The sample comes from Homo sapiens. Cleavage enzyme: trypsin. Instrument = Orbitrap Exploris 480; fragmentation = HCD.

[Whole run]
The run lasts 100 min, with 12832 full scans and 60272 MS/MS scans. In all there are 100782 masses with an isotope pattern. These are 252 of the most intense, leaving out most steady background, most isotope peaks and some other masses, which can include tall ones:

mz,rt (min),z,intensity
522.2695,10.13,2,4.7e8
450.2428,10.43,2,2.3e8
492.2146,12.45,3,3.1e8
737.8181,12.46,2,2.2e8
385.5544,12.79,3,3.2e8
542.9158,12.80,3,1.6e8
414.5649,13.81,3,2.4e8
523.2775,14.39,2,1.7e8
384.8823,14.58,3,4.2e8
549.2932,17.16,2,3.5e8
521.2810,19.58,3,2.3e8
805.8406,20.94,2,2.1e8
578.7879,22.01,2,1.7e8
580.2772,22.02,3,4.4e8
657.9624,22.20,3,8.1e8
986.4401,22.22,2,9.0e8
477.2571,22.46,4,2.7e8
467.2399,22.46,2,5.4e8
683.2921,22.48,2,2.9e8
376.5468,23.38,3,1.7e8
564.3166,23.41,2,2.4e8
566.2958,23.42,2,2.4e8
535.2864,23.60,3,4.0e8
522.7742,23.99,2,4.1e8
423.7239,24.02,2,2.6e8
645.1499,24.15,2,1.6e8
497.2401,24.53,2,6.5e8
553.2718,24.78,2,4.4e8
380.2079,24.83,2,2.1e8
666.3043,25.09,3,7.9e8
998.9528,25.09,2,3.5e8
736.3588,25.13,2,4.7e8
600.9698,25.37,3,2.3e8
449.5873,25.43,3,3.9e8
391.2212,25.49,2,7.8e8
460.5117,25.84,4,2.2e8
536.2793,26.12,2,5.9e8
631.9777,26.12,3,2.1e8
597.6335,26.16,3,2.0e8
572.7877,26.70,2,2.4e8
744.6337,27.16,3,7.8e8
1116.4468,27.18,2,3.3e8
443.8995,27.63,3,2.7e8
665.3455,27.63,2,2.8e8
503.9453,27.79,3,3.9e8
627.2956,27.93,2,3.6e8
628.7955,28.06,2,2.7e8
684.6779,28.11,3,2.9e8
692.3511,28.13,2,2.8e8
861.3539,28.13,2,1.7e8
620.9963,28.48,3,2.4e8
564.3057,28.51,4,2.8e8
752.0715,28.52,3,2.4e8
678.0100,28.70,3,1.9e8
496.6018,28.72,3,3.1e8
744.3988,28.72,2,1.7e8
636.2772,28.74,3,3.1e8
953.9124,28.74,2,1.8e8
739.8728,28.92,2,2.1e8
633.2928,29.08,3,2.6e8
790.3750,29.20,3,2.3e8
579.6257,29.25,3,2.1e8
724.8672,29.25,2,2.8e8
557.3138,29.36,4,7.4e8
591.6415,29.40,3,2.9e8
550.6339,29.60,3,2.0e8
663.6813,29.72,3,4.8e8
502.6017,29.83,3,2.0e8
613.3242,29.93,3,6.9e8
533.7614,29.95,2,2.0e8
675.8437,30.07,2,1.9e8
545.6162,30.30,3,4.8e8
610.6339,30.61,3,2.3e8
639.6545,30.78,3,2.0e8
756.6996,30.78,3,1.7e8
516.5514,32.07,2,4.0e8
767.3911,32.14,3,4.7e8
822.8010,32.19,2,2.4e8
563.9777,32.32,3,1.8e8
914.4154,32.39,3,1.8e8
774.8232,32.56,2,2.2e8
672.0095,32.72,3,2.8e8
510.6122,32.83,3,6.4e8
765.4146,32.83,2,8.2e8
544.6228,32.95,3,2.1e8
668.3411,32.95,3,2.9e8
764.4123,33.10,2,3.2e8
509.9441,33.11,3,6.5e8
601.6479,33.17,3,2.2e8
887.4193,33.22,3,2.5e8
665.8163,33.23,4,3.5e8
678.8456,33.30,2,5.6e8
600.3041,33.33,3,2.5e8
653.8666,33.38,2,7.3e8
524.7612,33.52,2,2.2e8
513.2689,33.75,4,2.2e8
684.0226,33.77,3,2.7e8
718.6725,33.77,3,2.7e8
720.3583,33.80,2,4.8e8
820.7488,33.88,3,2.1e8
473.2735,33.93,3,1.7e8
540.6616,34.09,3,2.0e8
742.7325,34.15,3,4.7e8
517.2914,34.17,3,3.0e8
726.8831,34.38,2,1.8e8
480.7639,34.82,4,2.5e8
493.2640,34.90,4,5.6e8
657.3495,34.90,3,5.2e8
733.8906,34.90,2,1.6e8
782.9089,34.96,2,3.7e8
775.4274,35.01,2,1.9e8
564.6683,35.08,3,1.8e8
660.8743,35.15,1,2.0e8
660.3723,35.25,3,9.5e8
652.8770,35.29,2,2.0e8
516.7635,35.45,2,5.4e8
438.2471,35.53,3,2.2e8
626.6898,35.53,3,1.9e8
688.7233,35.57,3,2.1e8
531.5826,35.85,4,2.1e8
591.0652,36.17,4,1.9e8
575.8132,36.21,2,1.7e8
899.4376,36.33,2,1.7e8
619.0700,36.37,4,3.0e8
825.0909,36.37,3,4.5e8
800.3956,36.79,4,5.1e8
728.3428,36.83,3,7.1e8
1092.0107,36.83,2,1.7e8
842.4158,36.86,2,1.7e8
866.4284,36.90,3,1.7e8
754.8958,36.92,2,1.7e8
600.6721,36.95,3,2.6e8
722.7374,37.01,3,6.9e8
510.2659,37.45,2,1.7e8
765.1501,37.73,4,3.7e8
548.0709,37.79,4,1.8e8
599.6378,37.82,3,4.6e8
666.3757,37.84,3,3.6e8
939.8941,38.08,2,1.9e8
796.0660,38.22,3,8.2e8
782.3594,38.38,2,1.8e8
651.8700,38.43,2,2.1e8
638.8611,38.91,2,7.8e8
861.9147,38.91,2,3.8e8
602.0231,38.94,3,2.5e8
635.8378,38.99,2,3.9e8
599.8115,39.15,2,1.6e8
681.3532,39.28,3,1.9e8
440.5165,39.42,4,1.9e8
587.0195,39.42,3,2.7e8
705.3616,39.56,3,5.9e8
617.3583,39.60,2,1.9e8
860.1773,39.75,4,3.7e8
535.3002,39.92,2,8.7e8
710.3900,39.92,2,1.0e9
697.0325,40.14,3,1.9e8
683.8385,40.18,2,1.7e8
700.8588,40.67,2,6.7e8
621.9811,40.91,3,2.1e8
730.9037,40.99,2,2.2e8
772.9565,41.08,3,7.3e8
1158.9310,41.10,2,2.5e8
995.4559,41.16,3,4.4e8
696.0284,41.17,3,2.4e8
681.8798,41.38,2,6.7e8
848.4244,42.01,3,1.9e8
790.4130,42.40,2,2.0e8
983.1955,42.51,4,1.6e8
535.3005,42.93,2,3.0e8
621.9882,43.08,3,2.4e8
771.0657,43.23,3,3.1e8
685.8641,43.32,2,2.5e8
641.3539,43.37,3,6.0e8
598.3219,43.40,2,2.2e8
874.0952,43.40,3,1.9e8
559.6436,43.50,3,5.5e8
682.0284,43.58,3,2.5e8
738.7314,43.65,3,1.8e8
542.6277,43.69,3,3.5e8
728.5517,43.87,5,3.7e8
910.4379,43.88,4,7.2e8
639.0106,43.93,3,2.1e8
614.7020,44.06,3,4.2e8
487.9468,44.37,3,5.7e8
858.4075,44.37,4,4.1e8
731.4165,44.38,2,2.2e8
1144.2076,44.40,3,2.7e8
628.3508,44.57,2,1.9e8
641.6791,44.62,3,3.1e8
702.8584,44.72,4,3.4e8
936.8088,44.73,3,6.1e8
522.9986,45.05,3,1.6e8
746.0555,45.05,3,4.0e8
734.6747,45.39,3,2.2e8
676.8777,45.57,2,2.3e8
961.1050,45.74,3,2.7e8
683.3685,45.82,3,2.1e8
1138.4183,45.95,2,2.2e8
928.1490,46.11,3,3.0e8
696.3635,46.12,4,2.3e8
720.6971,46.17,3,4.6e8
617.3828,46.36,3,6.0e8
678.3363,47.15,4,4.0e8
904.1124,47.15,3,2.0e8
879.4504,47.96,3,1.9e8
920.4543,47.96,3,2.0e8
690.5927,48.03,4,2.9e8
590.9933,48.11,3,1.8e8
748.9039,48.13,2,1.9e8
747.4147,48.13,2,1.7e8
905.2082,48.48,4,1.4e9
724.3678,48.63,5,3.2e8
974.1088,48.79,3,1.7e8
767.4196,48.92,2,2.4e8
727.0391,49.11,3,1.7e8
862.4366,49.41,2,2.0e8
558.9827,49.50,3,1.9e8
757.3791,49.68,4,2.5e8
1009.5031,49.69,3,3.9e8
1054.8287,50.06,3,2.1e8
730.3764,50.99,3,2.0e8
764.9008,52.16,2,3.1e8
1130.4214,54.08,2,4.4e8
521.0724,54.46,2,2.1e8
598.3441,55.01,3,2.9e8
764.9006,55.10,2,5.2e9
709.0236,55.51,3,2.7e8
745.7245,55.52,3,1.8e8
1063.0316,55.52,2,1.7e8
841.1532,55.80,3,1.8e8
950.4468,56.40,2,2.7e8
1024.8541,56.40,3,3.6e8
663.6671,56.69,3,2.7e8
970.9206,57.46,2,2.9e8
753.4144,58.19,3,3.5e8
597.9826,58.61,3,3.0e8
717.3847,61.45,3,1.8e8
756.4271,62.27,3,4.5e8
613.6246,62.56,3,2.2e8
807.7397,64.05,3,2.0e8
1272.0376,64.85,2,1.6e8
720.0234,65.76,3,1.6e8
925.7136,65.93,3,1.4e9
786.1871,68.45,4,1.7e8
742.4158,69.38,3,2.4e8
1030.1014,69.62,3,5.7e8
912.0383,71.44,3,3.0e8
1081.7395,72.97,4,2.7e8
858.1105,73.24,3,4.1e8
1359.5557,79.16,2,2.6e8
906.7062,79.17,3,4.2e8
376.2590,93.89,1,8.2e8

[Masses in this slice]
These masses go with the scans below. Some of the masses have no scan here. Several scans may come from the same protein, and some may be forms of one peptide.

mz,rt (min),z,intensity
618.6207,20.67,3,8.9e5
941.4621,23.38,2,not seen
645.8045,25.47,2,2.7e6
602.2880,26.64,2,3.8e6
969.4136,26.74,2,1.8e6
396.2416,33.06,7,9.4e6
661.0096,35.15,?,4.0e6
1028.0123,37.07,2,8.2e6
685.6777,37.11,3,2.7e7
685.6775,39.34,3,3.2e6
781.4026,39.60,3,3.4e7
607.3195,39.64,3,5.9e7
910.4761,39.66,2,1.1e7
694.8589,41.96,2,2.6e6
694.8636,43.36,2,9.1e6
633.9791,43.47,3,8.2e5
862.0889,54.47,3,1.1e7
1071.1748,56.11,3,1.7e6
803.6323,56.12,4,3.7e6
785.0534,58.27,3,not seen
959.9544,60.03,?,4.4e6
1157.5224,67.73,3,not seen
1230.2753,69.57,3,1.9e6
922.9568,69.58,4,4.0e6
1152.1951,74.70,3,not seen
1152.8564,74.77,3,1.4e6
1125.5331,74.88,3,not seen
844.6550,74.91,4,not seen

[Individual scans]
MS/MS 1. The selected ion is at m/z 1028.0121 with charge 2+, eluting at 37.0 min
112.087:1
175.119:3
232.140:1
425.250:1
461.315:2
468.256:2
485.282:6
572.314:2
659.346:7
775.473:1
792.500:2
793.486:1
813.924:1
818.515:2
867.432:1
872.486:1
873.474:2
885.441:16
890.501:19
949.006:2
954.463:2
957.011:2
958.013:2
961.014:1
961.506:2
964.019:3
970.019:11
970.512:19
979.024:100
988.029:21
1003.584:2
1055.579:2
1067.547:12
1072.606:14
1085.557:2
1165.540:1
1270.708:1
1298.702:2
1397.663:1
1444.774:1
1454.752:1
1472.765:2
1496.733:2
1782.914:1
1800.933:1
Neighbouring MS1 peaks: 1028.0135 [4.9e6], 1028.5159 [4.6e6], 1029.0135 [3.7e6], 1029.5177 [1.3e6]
Proposed sequence: [+304.2071]-RVTNDIS[+79.9663]PESSPGVGR
Estimated confidence: 99%
Also possible: none close
Source protein: Pericentriolar material 1 protein (PCM1, Q15154)
Interpreted peaks:
* 979.02 = prec-H3PO4++
* 890.50 = b5
* 885.44 = y9
* 1072.61 = b7-H3PO4
* 1067.55 = y11-H3PO4
* 659.35 = y7
* 485.28 = y5
* 175.12 = y1
* 1298.70 = b9-H3PO4
* 873.47 = b5-NH3
* 572.31 = y6
* 461.32 = b1
* 468.26 = y5-NH3
* 954.46 = y10-H3PO4
* 1472.77 = b11-H3PO4
* 1496.73 = y15-H3PO4
* 1003.58 = b6
* 1782.91 = b15-H3PO4
* 813.92 = b13-H3PO4++
* 232.14 = y2
* 775.47 = b4
* 872.49 = b5-H2O
* 1397.66 = y14-H3PO4
* 867.43 = y9-H2O
* 112.09 = immonium R-NH3

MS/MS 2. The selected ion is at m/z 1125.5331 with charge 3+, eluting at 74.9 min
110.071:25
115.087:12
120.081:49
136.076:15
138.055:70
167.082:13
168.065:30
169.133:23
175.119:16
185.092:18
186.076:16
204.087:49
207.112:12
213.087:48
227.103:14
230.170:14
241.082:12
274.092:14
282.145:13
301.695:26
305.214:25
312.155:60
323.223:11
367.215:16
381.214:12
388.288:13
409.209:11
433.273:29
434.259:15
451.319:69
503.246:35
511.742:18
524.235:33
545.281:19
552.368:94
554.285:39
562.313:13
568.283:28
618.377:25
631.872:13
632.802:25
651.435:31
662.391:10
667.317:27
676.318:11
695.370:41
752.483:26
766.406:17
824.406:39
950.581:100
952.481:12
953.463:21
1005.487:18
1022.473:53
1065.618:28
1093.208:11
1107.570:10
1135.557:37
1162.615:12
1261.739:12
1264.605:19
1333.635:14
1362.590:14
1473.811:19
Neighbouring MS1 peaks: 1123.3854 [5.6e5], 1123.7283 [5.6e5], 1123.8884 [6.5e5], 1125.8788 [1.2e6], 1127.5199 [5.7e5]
Proposed sequence: [+304.2071]-QFDEES[+79.9663]LESFSSMPDPVDPTTVTK[+304.2071]
Estimated confidence: 99%
Also possible: none close
Source protein: Pericentriolar material 1 protein (PCM1, Q15154)
Interpreted peaks:
* 950.58 = y6
* 552.37 = y2
* 451.32 = y1
* 312.16 = int. DPV
* 1022.47 = b6-H3PO4
* 120.08 = immonium F
* 213.09 = int. PD
* 695.37 = b3
* 824.41 = b4
* 1135.56 = b7-H3PO4
* 524.24 = int. PDPVD
* 651.44 = y3
* 433.27 = b1
* 1065.62 = y7
* 752.48 = y4
* 305.21 = cleaved tag
* 953.46 = b5
* 1264.61 = b8-H3PO4
* 1473.81 = y11
* 185.09 = int. PD-CO
* 1362.59 = b8
* 1261.74 = y9
* 409.21 = int. PDPV

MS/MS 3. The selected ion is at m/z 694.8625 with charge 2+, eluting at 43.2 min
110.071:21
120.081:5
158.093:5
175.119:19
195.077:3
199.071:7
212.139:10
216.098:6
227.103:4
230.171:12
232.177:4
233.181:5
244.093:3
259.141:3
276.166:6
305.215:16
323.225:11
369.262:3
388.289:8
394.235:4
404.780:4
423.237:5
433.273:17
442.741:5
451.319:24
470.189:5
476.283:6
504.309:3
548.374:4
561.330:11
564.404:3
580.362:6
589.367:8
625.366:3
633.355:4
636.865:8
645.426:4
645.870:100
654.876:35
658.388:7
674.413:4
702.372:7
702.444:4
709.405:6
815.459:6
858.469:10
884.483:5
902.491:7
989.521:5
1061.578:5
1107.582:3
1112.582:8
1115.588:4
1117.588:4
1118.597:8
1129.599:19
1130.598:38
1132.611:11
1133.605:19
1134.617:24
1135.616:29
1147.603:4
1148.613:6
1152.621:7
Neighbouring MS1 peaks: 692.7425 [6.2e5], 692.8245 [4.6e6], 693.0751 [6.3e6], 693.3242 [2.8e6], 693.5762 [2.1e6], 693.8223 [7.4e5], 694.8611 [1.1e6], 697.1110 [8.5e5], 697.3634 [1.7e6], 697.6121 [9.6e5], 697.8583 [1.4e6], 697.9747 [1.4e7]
Proposed sequence: [+304.2071]-QAES[+79.9663]LSLTR
Estimated confidence: 99%
Also possible: none close
Source protein: Pericentriolar material 1 protein (PCM1, Q15154)
Interpreted peaks:
* 645.87 = prec-H3PO4++
* 175.12 = y1
* 433.27 = b1
* 305.22 = cleaved tag
* 858.47 = y8-H3PO4
* 589.37 = y5
* 702.37 = b4-H3PO4
* 902.49 = b6-H3PO4
* 658.39 = y6-H3PO4
* 276.17 = y2
* 815.46 = b5-H3PO4
* 476.28 = y4
* 158.09 = y1-NH3
* 633.36 = b3
* 259.14 = y2-NH3
* 504.31 = b2

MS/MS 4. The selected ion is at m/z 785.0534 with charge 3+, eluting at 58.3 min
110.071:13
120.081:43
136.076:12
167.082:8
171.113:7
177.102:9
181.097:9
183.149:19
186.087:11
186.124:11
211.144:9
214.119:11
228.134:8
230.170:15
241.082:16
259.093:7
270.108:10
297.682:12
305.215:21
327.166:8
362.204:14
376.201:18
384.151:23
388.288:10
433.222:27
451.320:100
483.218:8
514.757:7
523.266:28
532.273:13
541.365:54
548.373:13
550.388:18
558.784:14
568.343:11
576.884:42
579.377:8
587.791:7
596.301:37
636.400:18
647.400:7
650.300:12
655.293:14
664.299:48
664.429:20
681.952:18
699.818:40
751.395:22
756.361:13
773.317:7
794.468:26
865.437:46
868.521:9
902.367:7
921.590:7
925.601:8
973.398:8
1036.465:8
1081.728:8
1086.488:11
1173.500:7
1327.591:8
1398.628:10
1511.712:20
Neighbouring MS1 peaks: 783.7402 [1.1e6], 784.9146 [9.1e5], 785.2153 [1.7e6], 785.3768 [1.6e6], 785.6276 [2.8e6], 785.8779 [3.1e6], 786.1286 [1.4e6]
Proposed sequence: unidentified

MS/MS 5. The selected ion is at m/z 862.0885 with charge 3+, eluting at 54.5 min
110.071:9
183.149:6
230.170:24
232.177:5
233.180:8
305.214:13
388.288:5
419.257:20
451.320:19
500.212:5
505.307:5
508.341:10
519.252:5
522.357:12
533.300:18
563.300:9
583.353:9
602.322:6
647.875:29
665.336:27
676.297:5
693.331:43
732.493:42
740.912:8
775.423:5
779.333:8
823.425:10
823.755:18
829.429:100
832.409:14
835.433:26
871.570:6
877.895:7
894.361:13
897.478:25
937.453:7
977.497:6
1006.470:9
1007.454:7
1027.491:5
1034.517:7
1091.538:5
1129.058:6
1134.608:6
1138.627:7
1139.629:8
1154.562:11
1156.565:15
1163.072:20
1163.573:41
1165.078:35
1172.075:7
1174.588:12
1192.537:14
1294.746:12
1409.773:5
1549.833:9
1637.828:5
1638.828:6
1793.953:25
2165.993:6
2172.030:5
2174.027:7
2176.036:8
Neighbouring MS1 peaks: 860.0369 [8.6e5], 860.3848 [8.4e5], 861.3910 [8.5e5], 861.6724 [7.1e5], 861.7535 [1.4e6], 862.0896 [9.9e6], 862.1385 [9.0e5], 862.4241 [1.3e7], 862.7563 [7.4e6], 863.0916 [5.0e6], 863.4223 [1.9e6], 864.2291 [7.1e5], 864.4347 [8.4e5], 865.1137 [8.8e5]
Proposed sequence: [+304.2071]-NNC[+57.0215]PFS[+79.9663]ADENYRPLAK[+304.2071]
Estimated confidence: 99%
Also possible: none close
Source protein: Pericentriolar material 1 protein (PCM1, Q15154)
Interpreted peaks:
* 829.43 = prec-H3PO4+++
* 693.33 = b3
* 732.49 = y4
* 647.88 = y8++
* 665.34 = a3
* 1793.95 = y13-H3PO4
* 897.48 = y13-H3PO4++
* 419.26 = b1
* 451.32 = y1
* 533.30 = b2
* 1192.54 = b8-H3PO4
* 305.21 = cleaved tag
* 522.36 = y2
* 1294.75 = y8
* 1549.83 = y11-H3PO4
* 583.35 = y7++
* 1006.47 = b6-H3PO4
* 740.91 = y10++
* 937.45 = b5
* 1034.52 = y15-H3PO4++
* 877.90 = b12-H3PO4++
* 977.50 = y14-H3PO4++
* 2165.99 = y15
* 871.57 = y5-NH3
* 1409.77 = y9
* 505.31 = a2
* 775.42 = y11-H3PO4++

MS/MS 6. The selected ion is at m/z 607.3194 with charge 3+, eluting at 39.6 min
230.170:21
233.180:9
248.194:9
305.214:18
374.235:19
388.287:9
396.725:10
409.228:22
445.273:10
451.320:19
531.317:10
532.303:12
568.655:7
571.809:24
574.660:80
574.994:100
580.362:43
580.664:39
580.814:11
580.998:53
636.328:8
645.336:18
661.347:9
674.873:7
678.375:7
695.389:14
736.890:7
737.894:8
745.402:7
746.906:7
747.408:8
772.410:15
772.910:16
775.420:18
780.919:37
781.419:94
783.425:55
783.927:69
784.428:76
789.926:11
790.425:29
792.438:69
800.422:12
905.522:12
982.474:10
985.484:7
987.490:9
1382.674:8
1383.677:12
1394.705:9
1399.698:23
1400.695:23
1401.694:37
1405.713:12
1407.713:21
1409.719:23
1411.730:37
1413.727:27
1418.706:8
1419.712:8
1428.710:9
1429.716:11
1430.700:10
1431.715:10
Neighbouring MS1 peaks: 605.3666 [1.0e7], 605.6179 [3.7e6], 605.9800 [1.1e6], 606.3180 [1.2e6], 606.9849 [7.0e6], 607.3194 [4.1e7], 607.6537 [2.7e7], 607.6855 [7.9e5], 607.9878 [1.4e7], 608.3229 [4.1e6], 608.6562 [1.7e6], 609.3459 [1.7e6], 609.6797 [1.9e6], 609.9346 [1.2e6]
Proposed sequence: [+304.2071]-S[+79.9663]ASERLPDEK[+304.2071]
Estimated confidence: 95%
Also possible: none close
Source protein: Pericentriolar material 1 protein (PCM1, Q15154)
Interpreted peaks:
* 574.99 = prec-H3PO4+++ iso1
* 574.66 = prec-H3PO4+++
* 792.44 = y4
* 580.36 = y2
* 571.81 = b8-H3PO4++
* 409.23 = b5-H3PO4++
* 451.32 = y1
* 305.21 = cleaved tag
* 775.42 = y4-NH3
* 695.39 = y3
* 532.30 = b3-H3PO4
* 905.52 = y5
* 445.27 = b2-H3PO4
* 396.73 = y4++
* 531.32 = y6++
* 661.35 = b4-H3PO4
* 636.33 = b9-H3PO4++
* 674.87 = y9++

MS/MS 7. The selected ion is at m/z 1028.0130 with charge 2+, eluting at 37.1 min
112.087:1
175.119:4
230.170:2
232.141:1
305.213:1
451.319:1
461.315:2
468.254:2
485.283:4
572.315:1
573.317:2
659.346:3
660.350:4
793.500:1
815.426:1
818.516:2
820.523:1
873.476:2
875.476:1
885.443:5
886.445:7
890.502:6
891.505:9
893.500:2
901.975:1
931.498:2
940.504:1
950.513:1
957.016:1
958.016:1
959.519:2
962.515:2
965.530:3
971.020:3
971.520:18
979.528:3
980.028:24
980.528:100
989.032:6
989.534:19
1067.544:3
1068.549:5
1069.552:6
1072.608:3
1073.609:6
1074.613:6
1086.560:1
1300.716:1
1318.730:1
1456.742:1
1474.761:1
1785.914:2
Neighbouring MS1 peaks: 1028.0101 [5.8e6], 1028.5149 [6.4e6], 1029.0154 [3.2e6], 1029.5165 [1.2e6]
Same precursor as scan 1 and at about the same time. Recurring here: that scan's b1, b5, y1, y2, y5, y6, y7 and y9.
Proposed sequence: [+304.2071]-RVTNDIS[+79.9663]PESSPGVGR
Estimated confidence: 90%
Also possible: none close
Source protein: Pericentriolar material 1 protein (PCM1, Q15154)
Interpreted peaks:
* 890.50 = b5
* 885.44 = y9
* 175.12 = y1
* 485.28 = y5
* 659.35 = y7
* 1072.61 = b7-H3PO4
* 1067.54 = y11-H3PO4
* 461.32 = b1
* 873.48 = b5-NH3
* 468.25 = y5-NH3
* 232.14 = y2
* 572.32 = y6
* 305.21 = cleaved tag
* 112.09 = immonium R-NH3

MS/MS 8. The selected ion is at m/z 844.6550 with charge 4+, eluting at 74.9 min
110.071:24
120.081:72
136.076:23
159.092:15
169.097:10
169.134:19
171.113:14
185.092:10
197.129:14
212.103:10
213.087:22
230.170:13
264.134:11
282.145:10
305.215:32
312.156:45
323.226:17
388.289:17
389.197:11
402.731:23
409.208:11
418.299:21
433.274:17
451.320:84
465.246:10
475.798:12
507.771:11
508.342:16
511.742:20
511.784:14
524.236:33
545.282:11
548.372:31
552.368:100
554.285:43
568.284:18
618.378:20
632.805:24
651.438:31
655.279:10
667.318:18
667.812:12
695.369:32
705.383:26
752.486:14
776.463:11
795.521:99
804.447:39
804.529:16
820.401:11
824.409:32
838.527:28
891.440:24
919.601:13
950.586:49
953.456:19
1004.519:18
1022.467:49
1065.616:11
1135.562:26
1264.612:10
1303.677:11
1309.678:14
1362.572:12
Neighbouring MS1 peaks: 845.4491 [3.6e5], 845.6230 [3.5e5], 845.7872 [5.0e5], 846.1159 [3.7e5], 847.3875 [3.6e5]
Proposed sequence: [+304.2071]-QFDEES[+79.9663]LESFSSMPDPVDPTTVTK[+304.2071] isolated at M+1
Estimated confidence: 99%
Also possible: none close
Source protein: Pericentriolar material 1 protein (PCM1, Q15154)
Interpreted peaks:
* 552.37 = y2
* 451.32 = y1
* 120.08 = immonium F
* 1022.47 = b6-H3PO4
* 950.59 = y6
* 312.16 = int. DPV
* 524.24 = int. PDPVD
* 305.22 = cleaved tag
* 695.37 = b3
* 824.41 = b4
* 651.44 = y3
* 1135.56 = b7-H3PO4
* 953.46 = b5
* 433.27 = b1
* 752.49 = y4
* 475.80 = y6++
* 1362.57 = b8
* 409.21 = int. PDPV
* 1065.62 = y7
* 1264.61 = b8-H3PO4

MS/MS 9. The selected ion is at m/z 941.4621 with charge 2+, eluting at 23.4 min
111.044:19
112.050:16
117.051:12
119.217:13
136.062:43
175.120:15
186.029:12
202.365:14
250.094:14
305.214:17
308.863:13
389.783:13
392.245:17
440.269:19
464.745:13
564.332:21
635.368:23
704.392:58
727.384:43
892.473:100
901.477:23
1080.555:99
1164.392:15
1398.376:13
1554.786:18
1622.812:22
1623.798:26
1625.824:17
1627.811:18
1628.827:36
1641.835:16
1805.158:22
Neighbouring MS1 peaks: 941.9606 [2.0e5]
Proposed sequence: [+304.2071]-SATAS[+79.9663]PQQPQAQQR
Estimated confidence: 90%
Also possible: none close
Source protein: Isoform 4 of Sorbin and SH3 domain-containing protein 1 (SORBS1, Q9BX66-4) (or a close relative)
Interpreted peaks:
* 892.47 = prec-H3PO4++
* 1080.56 = y9
* 704.39 = b5-H3PO4
* 727.38 = y6
* 635.37 = b4
* 564.33 = b3
* 392.25 = b1
* 305.21 = cleaved tag
* 175.12 = y1

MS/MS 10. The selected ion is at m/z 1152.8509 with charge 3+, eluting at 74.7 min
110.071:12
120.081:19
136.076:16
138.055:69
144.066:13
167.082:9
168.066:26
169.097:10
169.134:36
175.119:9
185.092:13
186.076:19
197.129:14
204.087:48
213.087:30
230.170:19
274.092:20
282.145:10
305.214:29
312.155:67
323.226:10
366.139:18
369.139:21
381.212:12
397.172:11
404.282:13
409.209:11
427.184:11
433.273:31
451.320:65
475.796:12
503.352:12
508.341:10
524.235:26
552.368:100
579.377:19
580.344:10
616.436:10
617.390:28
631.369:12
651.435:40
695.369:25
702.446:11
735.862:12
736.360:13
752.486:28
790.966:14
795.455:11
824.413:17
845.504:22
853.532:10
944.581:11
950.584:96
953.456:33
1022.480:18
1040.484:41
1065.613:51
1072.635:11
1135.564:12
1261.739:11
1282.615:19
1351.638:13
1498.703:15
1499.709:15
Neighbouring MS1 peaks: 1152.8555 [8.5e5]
Proposed sequence: [+304.2071]-QFDEESLES[+79.9663]FSS[+79.9663]MPDPVDPTTVTK[+304.2071] isolated at M+2
Estimated confidence: 45%
Also possible: [+304.2071]-QFDEESLES[+79.9663]FS[+79.9663]SMPDPVDPTTVTK[+304.2071] isolated at M+2 35%; [+304.2071]-QFDEESLESFS[+79.9663]S[+79.9663]MPDPVDPTTVTK[+304.2071] isolated at M+2 10%
Localization is not certain.
Source protein: Pericentriolar material 1 protein (PCM1, Q15154)
Interpreted peaks for the first candidate:
* 552.37 = y2
* 950.58 = y6
* 312.16 = int. DPV
* 451.32 = y1
* 1065.61 = y7
* 1040.48 = b6
* 651.44 = y3
* 169.13 = int. PV-CO
* 953.46 = b5
* 433.27 = b1
* 213.09 = int. PD
* 305.21 = cleaved tag
* 752.49 = y4
* 524.24 = int. PDPVD
* 695.37 = b3
* 120.08 = immonium F
* 1282.62 = b8
* 1022.48 = b6-H2O
* 824.41 = b4
* 1499.71 = b10-H3PO4 iso1
* 1498.70 = b10-H3PO4
* 197.13 = int. PV
* 1351.64 = b9-H3PO4
* 185.09 = int. PD-CO
* 1135.56 = b7-H2O
* 631.37 = y9++
* 475.80 = y6++
* 1261.74 = y9
* 409.21 = int. PDPV
* 427.18 = int. DPVD
* 580.34 = b2
* 853.53 = y5

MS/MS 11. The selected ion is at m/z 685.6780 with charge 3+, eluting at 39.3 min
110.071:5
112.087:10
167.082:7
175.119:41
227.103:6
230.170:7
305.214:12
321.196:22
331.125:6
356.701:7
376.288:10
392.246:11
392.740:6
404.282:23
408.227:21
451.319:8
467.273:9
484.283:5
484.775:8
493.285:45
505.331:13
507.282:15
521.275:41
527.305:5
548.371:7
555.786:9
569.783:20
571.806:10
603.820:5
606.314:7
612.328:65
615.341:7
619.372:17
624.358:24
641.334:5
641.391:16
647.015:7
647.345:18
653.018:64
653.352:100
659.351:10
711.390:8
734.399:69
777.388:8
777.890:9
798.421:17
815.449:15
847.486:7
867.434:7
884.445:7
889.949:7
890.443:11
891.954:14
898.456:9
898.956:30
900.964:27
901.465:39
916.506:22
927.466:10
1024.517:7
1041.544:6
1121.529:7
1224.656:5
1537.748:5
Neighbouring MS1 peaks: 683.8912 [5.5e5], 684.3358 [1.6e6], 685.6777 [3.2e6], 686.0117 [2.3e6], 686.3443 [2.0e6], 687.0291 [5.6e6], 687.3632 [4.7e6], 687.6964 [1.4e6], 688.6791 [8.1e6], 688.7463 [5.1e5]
Proposed sequence: [+304.2071]-VTNDIS[+79.9663]PESSPGVGRR
Estimated confidence: 99%
Also possible: none close
Source protein: Pericentriolar material 1 protein (PCM1, Q15154)
Interpreted peaks:
* 653.35 = prec-H3PO4+++ iso1
* 734.40 = b4
* 612.33 = y12-H3PO4++
* 653.02 = prec-H3PO4+++
* 521.28 = y10++
* 175.12 = y1
* 624.36 = y6-NH3
* 404.28 = b1
* 321.20 = y6++
* 916.51 = b6-H3PO4
* 408.23 = y8++
* 798.42 = y8-NH3
* 619.37 = b3
* 641.39 = y6
* 815.45 = y8
* 505.33 = b2
* 305.21 = cleaved tag
* 112.09 = immonium R-NH3
* 927.47 = y9-NH3
* 376.29 = a1
* 555.79 = y11-H3PO4++
* 777.89 = y15-H3PO4++ iso1
* 467.27 = int. PGVGR
* 777.39 = y15-H3PO4++
* 711.39 = y7-NH3
* 1024.52 = y10-NH3
* 847.49 = b5
* 227.10 = int. PE
* 1041.54 = y10
* 331.13 = int. TND
* 527.31 = y5-NH3

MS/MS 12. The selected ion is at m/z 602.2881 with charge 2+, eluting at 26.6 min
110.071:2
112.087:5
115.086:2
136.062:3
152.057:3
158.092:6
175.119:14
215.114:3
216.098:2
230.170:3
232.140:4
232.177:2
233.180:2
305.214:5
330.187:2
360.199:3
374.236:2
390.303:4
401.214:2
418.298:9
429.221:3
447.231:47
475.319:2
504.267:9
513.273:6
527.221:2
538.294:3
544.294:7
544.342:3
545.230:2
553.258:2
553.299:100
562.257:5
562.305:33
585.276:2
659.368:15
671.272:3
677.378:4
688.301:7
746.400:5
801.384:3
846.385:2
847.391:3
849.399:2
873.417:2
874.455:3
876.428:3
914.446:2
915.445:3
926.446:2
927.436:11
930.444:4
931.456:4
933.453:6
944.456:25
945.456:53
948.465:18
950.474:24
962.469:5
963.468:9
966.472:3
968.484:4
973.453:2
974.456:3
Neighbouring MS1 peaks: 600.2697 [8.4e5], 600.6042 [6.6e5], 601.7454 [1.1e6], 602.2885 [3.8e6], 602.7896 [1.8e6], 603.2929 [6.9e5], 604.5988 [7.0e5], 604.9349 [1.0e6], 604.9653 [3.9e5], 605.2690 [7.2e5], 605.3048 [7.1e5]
Proposed sequence: [+304.2071]-IGS[+79.9663]DSQGR
Estimated confidence: 99%
Also possible: none close
Source protein: Pericentriolar material 1 protein (PCM1, Q15154)
Interpreted peaks:
* 553.30 = prec-H3PO4++
* 447.23 = y4
* 659.37 = b4-H3PO4
* 175.12 = y1
* 418.30 = b1
* 688.30 = y7-H3PO4
* 158.09 = y1-NH3
* 112.09 = immonium R-NH3
* 746.40 = b5-H3PO4
* 562.26 = y5
* 305.21 = cleaved tag
* 390.30 = a1
* 232.14 = y2
* 874.46 = b6-H3PO4
* 429.22 = y4-H2O
* 215.11 = y2-NH3
* 544.34 = b3-H3PO4
* 360.20 = y3
* 545.23 = y5-NH3
* 216.10 = int. SQ
* 475.32 = b2

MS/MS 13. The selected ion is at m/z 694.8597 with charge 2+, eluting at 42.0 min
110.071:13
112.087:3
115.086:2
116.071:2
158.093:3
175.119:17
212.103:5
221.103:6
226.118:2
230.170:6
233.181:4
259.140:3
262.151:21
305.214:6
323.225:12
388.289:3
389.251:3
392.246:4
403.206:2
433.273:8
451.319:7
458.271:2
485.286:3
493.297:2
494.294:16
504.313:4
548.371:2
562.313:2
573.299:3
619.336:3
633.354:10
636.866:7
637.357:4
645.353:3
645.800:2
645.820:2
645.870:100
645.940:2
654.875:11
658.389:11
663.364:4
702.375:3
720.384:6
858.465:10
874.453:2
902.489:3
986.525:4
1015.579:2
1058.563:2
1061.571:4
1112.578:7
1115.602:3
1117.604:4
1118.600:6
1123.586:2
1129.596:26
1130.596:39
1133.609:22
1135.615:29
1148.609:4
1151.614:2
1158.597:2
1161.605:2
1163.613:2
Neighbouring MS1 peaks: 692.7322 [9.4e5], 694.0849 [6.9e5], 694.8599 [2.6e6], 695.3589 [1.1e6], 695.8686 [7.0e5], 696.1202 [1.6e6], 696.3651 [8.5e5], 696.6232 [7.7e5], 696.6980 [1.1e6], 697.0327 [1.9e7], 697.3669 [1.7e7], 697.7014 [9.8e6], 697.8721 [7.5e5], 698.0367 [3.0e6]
The same precursor as scan 3. A modification may sit on another residue here, which would move the fragments between the two sites. The peaks in common include scan 3's b1, b2, b3 and y1.
Proposed sequence: [+304.2071]-QAESLS[+79.9663]LTR
Estimated confidence: 98%
Also possible: none close
Source protein: Pericentriolar material 1 protein (PCM1, Q15154)
Interpreted peaks:
* 645.87 = prec-H3PO4++
* 175.12 = y1
* 658.39 = y6-H3PO4
* 633.35 = b3
* 858.47 = y8-H3PO4
* 433.27 = b1
* 305.21 = cleaved tag
* 720.38 = b4
* 504.31 = b2
* 389.25 = y3
* 902.49 = b6-H3PO4
* 158.09 = y1-NH3
* 112.09 = immonium R-NH3
* 259.14 = y2-NH3
* 702.38 = b4-H2O
* 1015.58 = b7-H3PO4
* 458.27 = y4-H3PO4

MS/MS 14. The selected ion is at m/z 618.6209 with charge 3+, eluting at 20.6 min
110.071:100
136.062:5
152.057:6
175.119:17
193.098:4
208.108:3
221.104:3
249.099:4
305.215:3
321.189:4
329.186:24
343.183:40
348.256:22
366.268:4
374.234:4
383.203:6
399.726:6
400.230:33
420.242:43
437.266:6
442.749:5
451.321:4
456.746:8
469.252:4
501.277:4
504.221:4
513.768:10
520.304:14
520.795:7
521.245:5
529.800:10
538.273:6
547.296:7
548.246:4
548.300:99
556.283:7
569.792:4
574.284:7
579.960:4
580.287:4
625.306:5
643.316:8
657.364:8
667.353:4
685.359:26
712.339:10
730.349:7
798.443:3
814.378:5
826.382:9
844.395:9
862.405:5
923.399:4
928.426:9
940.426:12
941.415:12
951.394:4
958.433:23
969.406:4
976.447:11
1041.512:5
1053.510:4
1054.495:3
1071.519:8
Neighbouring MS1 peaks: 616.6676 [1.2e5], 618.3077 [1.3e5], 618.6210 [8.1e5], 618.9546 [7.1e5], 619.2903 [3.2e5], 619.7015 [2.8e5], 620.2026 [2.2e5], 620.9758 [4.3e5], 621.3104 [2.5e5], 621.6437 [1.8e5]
Proposed sequence: [+304.2071]-DQHLNNSSSS[+79.9663]PQR
Estimated confidence: 90%
Also possible: none close
Source protein: Pericentriolar material 1 protein (PCM1, Q15154)
Interpreted peaks:
* 110.07 = immonium H
* 548.30 = b2
* 420.24 = b1
* 343.18 = b3++
* 400.23 = y3
* 685.36 = b3
* 958.43 = y9-H3PO4
* 175.12 = y1
* 520.30 = a2
* 513.77 = b6++
* 844.40 = y8-H3PO4
* 1071.52 = y10-H3PO4
* 657.36 = a3
* 643.32 = y6-H3PO4
* 456.75 = b5++
* 730.35 = y7-H3PO4
* 556.28 = y5-H3PO4
* 399.73 = b4++
* 383.20 = y3-NH3
* 469.25 = y4-H3PO4
* 667.35 = b3-H2O
* 305.22 = cleaved tag
* 798.44 = b4

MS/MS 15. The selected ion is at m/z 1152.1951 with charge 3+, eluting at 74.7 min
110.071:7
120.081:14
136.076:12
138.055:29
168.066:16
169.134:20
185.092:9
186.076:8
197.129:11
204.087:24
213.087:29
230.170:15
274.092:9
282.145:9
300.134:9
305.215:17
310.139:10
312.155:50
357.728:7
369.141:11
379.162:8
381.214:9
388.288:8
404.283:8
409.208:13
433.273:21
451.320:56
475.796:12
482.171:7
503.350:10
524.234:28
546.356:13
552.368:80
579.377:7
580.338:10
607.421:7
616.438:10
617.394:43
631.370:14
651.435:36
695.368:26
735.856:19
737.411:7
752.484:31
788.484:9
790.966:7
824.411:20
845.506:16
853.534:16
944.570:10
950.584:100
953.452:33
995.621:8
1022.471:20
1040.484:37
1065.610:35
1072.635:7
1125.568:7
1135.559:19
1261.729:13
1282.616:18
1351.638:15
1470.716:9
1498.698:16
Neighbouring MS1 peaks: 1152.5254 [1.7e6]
Against scan 2, the neutral mass is about 79.99 Da heavier. Shared peaks include that scan's b5, y1, y2, y3, y4, y6, y7 and y9.
Proposed sequence: [+304.2071]-QFDEESLES[+79.9663]FSS[+79.9663]MPDPVDPTTVTK[+304.2071]
Estimated confidence: 50%
Also possible: [+304.2071]-QFDEESLES[+79.9663]FS[+79.9663]SMPDPVDPTTVTK[+304.2071] 40%; [+304.2071]-QFDEESLESFS[+79.9663]S[+79.9663]MPDPVDPTTVTK[+304.2071] 10%
Localization is not certain.
Source protein: Pericentriolar material 1 protein (PCM1, Q15154)
Interpreted peaks for the first candidate:
* 950.58 = y6
* 552.37 = y2
* 451.32 = y1
* 312.16 = int. DPV
* 1040.48 = b6
* 651.44 = y3
* 1065.61 = y7
* 953.45 = b5
* 752.48 = y4
* 213.09 = int. PD
* 524.23 = int. PDPVD
* 695.37 = b3
* 433.27 = b1
* 169.13 = int. PV-CO
* 1022.47 = b6-H2O
* 824.41 = b4
* 1135.56 = b7-H2O
* 1282.62 = b8
* 305.22 = cleaved tag
* 1498.70 = b10-H3PO4
* 853.53 = y5
* 1351.64 = b9-H3PO4
* 120.08 = immonium F
* 631.37 = y9++
* 1261.73 = y9
* 409.21 = int. PDPV
* 475.80 = y6++
* 197.13 = int. PV
* 310.14 = int. PDP
* 580.34 = b2
* 185.09 = int. PD-CO
* 737.41 = y11++

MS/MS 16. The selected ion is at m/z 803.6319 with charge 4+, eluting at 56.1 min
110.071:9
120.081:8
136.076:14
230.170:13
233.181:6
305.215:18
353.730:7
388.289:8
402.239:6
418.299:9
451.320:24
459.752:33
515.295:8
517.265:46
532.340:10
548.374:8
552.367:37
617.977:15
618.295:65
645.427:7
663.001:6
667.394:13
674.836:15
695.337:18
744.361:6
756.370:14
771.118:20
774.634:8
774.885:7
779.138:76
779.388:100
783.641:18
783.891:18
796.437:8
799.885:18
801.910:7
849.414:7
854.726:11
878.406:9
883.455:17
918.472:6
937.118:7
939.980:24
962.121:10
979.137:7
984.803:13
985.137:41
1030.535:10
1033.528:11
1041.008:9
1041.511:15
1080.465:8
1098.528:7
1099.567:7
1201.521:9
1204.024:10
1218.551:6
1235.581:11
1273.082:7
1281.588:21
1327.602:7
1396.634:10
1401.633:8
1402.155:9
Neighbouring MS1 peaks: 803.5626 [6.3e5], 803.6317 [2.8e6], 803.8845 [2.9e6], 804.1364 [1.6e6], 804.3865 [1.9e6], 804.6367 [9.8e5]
Proposed sequence: [+304.2071]-LNRDDDSDLYSPRYS[+79.9663]FSEDTK[+304.2071]
Estimated confidence: 90%
Also possible: [+304.2071]-LNRDDDSDLYS[+79.9663]PRYSFSEDTK[+304.2071] 5%
Localization is not certain.
Source protein: Isoform 4 of Sorbin and SH3 domain-containing protein 1 (SORBS1, Q9BX66-4) (or a close relative)
Interpreted peaks for the first candidate:
* 779.39 = prec-H3PO4++++ iso1
* 779.14 = prec-H3PO4++++
* 618.30 = b8++
* 517.27 = b6++
* 552.37 = y2
* 459.75 = b5++
* 451.32 = y1
* 939.98 = y13-H3PO4++
* 1281.59 = b19-H3PO4++
* 305.22 = cleaved tag
* 799.89 = b11++
* 1041.51 = y15-H3PO4++ iso1
* 617.98 = b13+++
* 674.84 = b9++
* 136.08 = immonium Y
* 756.37 = b10++
* 667.39 = y3
* 1033.53 = b6
* 1235.58 = b8
* 532.34 = b2
* 1030.54 = y6
* 418.30 = b1
* 1041.01 = y15-H3PO4++
* 796.44 = y4
* 120.08 = immonium F
* 1099.57 = y7-H3PO4
* 801.91 = y11-H3PO4++
* 1098.53 = y16-H3PO4++
* 1218.55 = b8-NH3
* 402.24 = b4++

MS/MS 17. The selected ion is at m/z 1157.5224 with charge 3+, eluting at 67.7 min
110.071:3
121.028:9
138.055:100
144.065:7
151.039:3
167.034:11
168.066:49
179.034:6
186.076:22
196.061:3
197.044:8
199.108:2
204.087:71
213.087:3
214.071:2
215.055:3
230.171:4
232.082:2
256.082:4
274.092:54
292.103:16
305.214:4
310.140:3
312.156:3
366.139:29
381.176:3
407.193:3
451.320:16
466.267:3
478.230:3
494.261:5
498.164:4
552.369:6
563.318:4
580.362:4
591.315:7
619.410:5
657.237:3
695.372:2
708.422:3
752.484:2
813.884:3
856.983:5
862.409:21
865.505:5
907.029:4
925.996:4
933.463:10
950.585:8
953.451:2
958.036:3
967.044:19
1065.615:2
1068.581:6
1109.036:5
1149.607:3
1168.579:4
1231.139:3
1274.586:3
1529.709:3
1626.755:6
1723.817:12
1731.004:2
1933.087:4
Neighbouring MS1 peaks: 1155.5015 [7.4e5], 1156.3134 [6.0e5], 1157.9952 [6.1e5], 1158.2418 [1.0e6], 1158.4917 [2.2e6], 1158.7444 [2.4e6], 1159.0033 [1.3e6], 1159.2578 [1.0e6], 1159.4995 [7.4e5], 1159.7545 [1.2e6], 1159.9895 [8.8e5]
Proposed sequence: [+304.2071]-QFDEES[+79.9663]LES[+79.9663]FSSM[+15.9949]PDPVDPTTVTK[+304.2071]
Estimated confidence: 30%
Also possible: [+304.2071]-QFDEES[+79.9663]LESFSS[+79.9663]M[+15.9949]PDPVDPTTVTK[+304.2071] 25%; [+304.2071]-QFDEES[+79.9663]LESFS[+79.9663]SM[+15.9949]PDPVDPTTVTK[+304.2071] 20%; [+304.2071]-QFDEESLES[+79.9663]FSS[+79.9663]M[+15.9949]PDPVDPTTVTK[+304.2071] 5%
Localization is not certain.
Source protein: Pericentriolar material 1 protein (PCM1, Q15154), if the peptide is right
Interpreted peaks for the first candidate:
* 451.32 = y1
* 950.59 = y6
* 552.37 = y2
* 563.32 = b2-NH3
* 305.21 = cleaved tag
* 695.37 = b3
* 1065.62 = y7
* 752.48 = y4
* 953.45 = b5

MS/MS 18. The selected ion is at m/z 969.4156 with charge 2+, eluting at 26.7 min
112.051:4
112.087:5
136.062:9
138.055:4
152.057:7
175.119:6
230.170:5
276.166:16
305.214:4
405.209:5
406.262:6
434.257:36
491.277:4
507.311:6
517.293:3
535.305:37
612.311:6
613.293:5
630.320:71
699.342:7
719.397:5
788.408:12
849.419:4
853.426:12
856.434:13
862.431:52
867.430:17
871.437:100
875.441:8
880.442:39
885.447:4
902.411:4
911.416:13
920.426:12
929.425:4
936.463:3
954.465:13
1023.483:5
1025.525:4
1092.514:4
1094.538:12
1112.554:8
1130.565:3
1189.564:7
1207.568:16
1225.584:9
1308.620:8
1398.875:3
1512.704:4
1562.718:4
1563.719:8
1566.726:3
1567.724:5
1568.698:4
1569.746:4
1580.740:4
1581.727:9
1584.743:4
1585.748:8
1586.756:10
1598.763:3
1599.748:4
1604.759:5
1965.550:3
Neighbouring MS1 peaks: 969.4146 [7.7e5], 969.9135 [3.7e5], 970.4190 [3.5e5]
Proposed sequence: [+304.2071]-ETPSS[+79.9663]SPAS[+79.9663]PQETR
Estimated confidence: 85%
Also possible: [+304.2071]-ETPS[+79.9663]SSPAS[+79.9663]PQETR 5%; [+304.2071]-ETPSSS[+79.9663]PAS[+79.9663]PQETR 5%
Localization is not certain.
Source protein: Isoform 4 of Sorbin and SH3 domain-containing protein 1 (SORBS1, Q9BX66-4) (or a close relative)
Interpreted peaks for the first candidate:
* 630.32 = y5
* 535.31 = b2
* 434.26 = b1
* 867.43 = y8-H3PO4
* 276.17 = y2
* 954.47 = y9-H3PO4
* 920.43 = prec-H3PO4++
* 788.41 = b5-H3PO4
* 875.44 = b6-H3PO4
* 699.34 = y6-H3PO4
* 406.26 = a1
* 612.31 = y5-H2O
* 175.12 = y1
* 507.31 = a2
* 613.29 = y5-NH3
* 112.09 = immonium R-NH3
* 405.21 = y3
* 305.21 = cleaved tag
* 517.29 = b2-H2O

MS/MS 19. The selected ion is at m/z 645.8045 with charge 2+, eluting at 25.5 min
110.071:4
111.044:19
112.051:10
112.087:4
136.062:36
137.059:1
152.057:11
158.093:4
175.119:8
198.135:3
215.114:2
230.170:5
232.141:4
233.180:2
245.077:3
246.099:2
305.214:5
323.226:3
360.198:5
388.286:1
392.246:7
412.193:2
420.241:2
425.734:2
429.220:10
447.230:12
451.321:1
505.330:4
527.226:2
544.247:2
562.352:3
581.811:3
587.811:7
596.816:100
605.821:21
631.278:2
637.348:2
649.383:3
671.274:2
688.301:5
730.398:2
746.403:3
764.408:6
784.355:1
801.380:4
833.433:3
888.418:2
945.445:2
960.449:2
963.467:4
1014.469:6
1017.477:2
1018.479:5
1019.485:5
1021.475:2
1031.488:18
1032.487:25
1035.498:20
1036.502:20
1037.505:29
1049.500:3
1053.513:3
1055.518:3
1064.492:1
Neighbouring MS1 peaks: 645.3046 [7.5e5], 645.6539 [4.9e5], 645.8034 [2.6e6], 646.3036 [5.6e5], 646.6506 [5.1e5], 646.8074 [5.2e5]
Against scan 12, the neutral mass is about 87.03 Da heavier. Shared peaks include that scan's y1, y2 and y3. Shifted by that mass: scan 12's b1 to 505.33 (b2 here), b2 to 562.35 (b3 here).
Proposed sequence: [+304.2071]-SIGSDS[+79.9663]QGR
Estimated confidence: 90%
Also possible: [+304.2071]-SIGS[+79.9663]DSQGR 5%
Localization is not certain.
Source protein: Pericentriolar material 1 protein (PCM1, Q15154)
Interpreted peaks for the first candidate:
* 596.82 = prec-H3PO4++
* 429.22 = y4-H3PO4
* 175.12 = y1
* 392.25 = b1
* 764.41 = b5
* 360.20 = y3
* 688.30 = y7-H3PO4
* 305.21 = cleaved tag
* 801.38 = y8-H3PO4
* 505.33 = b2
* 112.09 = immonium R-NH3
* 232.14 = y2
* 158.09 = y1-NH3
* 562.35 = b3
* 649.38 = b4
* 833.43 = b6-H3PO4
* 746.40 = b5-H2O
* 631.28 = y6-H3PO4
* 215.11 = y2-NH3
* 544.25 = y5-H3PO4

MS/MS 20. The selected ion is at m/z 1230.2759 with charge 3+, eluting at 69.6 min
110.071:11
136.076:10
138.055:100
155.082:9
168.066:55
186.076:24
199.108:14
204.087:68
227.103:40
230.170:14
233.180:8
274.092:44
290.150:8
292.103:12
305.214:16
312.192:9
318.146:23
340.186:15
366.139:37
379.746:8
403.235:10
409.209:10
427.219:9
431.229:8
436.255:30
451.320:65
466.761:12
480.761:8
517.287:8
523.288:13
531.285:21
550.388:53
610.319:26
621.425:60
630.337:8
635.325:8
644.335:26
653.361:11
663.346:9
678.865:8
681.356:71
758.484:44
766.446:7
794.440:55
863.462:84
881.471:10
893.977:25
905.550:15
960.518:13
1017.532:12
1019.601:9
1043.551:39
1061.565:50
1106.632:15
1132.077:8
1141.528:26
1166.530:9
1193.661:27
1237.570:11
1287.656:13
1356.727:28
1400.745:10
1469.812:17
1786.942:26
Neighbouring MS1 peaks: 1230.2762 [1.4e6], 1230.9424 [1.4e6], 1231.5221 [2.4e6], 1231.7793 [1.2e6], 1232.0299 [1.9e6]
Proposed sequence: [+304.2071]-MSSAIS[+79.9663]PTPEISSETPGYIYSSNFHAVK[+304.2071]
Estimated confidence: 90%
Also possible: [+304.2071]-MSSAISPT[+79.9663]PEISSETPGYIYSSNFHAVK[+304.2071] 10%
Localization is not certain.
Source protein: Isoform 4 of Sorbin and SH3 domain-containing protein 1 (SORBS1, Q9BX66-4)
Interpreted peaks for the first candidate:
* 863.46 = b6-H3PO4
* 681.36 = b4
* 451.32 = y1
* 621.43 = y3
* 794.44 = b5
* 550.39 = y2
* 1061.57 = b8-H3PO4
* 758.48 = y4
* 227.10 = int. PE
* 436.26 = b1
* 1356.73 = y9
* 1193.66 = y8
* 1141.53 = b8-H2O
* 1786.94 = y13
* 610.32 = b3
* 893.98 = y13++
* 318.15 = int. PGY
* 1469.81 = y10
* 305.21 = cleaved tag
* 1106.63 = y7
* 340.19 = int. PEI
* 905.55 = y5
* 199.11 = int. PT
* 960.52 = b7-H3PO4
* 523.29 = b2
* 1287.66 = b10-H3PO4
* 653.36 = a4
* 110.07 = immonium H
* 136.08 = immonium Y
* 1400.75 = b11-H3PO4
* 1019.60 = y6
* 427.22 = int. PEIS
* 155.08 = int. PG
* 663.35 = b4-H2O
* 678.87 = y9++
* 379.75 = y4++
* 431.23 = int. PGYI
* 766.45 = a5

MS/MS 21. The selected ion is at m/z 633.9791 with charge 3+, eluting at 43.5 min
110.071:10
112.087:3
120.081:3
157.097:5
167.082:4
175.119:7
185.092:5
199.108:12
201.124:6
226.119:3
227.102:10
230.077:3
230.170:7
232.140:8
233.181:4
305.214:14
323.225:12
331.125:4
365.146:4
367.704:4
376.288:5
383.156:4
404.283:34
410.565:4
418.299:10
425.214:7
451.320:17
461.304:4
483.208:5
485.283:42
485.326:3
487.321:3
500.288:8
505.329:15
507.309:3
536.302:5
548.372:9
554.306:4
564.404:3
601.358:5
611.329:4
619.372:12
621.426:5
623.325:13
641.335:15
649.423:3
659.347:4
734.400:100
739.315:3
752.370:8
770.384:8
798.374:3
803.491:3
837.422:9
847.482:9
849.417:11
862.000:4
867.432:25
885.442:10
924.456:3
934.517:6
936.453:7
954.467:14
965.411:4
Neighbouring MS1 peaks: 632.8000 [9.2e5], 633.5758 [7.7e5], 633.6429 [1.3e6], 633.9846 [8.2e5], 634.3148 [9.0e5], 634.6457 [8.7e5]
Proposed sequence: [+304.2071]-VTNDISPESS[+79.9663]PGVGR isolated at M+1
Estimated confidence: 95%
Also possible: none close
Source protein: Pericentriolar material 1 protein (PCM1, Q15154)
Interpreted peaks:
* 734.40 = b4
* 485.28 = y5
* 404.28 = b1
* 867.43 = y9-H3PO4
* 641.34 = y7-H3PO4
* 505.33 = b2
* 305.21 = cleaved tag
* 954.47 = y10-H3PO4
* 619.37 = b3
* 199.11 = int. PE-CO
* 227.10 = int. PE
* 847.48 = b5
* 232.14 = y2
* 770.38 = y8-H3PO4
* 175.12 = y1
* 201.12 = int. IS
* 934.52 = b6
* 483.21 = y9++
* 376.29 = a1
* 601.36 = b3-H2O
* 157.10 = int. GV
* 185.09 = int. SP
* 554.31 = y6-H3PO4
* 167.08 = int. SP-H2O
* 331.13 = int. TND
* 965.41 = y9
* 112.09 = immonium R-NH3
* 487.32 = b2-H2O
* 739.32 = y7
* 230.08 = int. ND

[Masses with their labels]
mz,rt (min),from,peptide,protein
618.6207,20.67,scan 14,[+304.2071]-DQHLNNSSSS[+79.9663]PQR,PCM1
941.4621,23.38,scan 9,[+304.2071]-SATAS[+79.9663]PQQPQAQQR,SORBS1 (or a close relative)
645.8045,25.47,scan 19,[+304.2071]-SIGSDS[+79.9663]QGR (site uncertain),PCM1
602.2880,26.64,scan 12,[+304.2071]-IGS[+79.9663]DSQGR,PCM1
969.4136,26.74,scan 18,[+304.2071]-ETPSS[+79.9663]SPAS[+79.9663]PQETR (site uncertain),SORBS1 (or a close relative)
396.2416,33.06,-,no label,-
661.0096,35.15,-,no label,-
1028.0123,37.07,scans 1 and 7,[+304.2071]-RVTNDIS[+79.9663]PESSPGVGR,PCM1
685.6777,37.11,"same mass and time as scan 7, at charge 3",[+304.2071]-RVTNDIS[+79.9663]PESSPGVGR,PCM1
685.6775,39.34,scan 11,[+304.2071]-VTNDIS[+79.9663]PESSPGVGRR,PCM1
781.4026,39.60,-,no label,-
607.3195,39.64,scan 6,[+304.2071]-S[+79.9663]ASERLPDEK[+304.2071],PCM1
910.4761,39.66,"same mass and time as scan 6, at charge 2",[+304.2071]-S[+79.9663]ASERLPDEK[+304.2071],PCM1
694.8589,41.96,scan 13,[+304.2071]-QAESLS[+79.9663]LTR,PCM1
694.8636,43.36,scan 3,[+304.2071]-QAES[+79.9663]LSLTR,PCM1
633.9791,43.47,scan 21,[+304.2071]-VTNDISPESS[+79.9663]PGVGR isolated at M+1,PCM1
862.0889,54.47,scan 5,[+304.2071]-NNC[+57.0215]PFS[+79.9663]ADENYRPLAK[+304.2071],PCM1
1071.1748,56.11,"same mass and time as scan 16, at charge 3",[+304.2071]-LNRDDDSDLYSPRYS[+79.9663]FSEDTK[+304.2071] (site uncertain),SORBS1 (or a close relative)
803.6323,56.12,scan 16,[+304.2071]-LNRDDDSDLYSPRYS[+79.9663]FSEDTK[+304.2071] (site uncertain),SORBS1 (or a close relative)
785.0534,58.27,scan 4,no label,-
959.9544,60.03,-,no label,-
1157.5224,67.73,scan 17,[+304.2071]-QFDEES[+79.9663]LES[+79.9663]FSSM[+15.9949]PDPVDPTTVTK[+304.2071] (only a guess),"PCM1, if the peptide is right"
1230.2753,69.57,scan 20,[+304.2071]-MSSAIS[+79.9663]PTPEISSETPGYIYSSNFHAVK[+304.2071] (site uncertain),SORBS1
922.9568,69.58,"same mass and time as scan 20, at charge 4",[+304.2071]-MSSAIS[+79.9663]PTPEISSETPGYIYSSNFHAVK[+304.2071] (site uncertain),SORBS1
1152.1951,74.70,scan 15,[+304.2071]-QFDEESLES[+79.9663]FSS[+79.9663]MPDPVDPTTVTK[+304.2071] (site uncertain),PCM1
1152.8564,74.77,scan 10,[+304.2071]-QFDEESLES[+79.9663]FSS[+79.9663]MPDPVDPTTVTK[+304.2071] isolated at M+2 (site uncertain),PCM1
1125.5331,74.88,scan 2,[+304.2071]-QFDEES[+79.9663]LESFSSMPDPVDPTTVTK[+304.2071],PCM1
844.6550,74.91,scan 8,[+304.2071]-QFDEES[+79.9663]LESFSSMPDPVDPTTVTK[+304.2071] isolated at M+1,PCM1

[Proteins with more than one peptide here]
- Scans 1, 2, 3, 5, 6, 7, 8, 10, 11, 12, 13, 14, 15, 19 and 21: 10 peptides of Pericentriolar material 1 protein (PCM1, Q15154). These scans cover residues 59-75, 116-124, 367-375, 384-393, 422-434, 955-970 and 1252-1275 of its 2024 residues. Scan 17 may belong here too.
- Scans 9, 16, 18 and 20: 4 peptides of Isoform 4 of Sorbin and SH3 domain-containing protein 1 (SORBS1, Q9BX66-4). These scans cover residues 49-62, 241-261, 341-368 and 599-612 of its 684 residues. 3 of the peptides could also come from a close relative.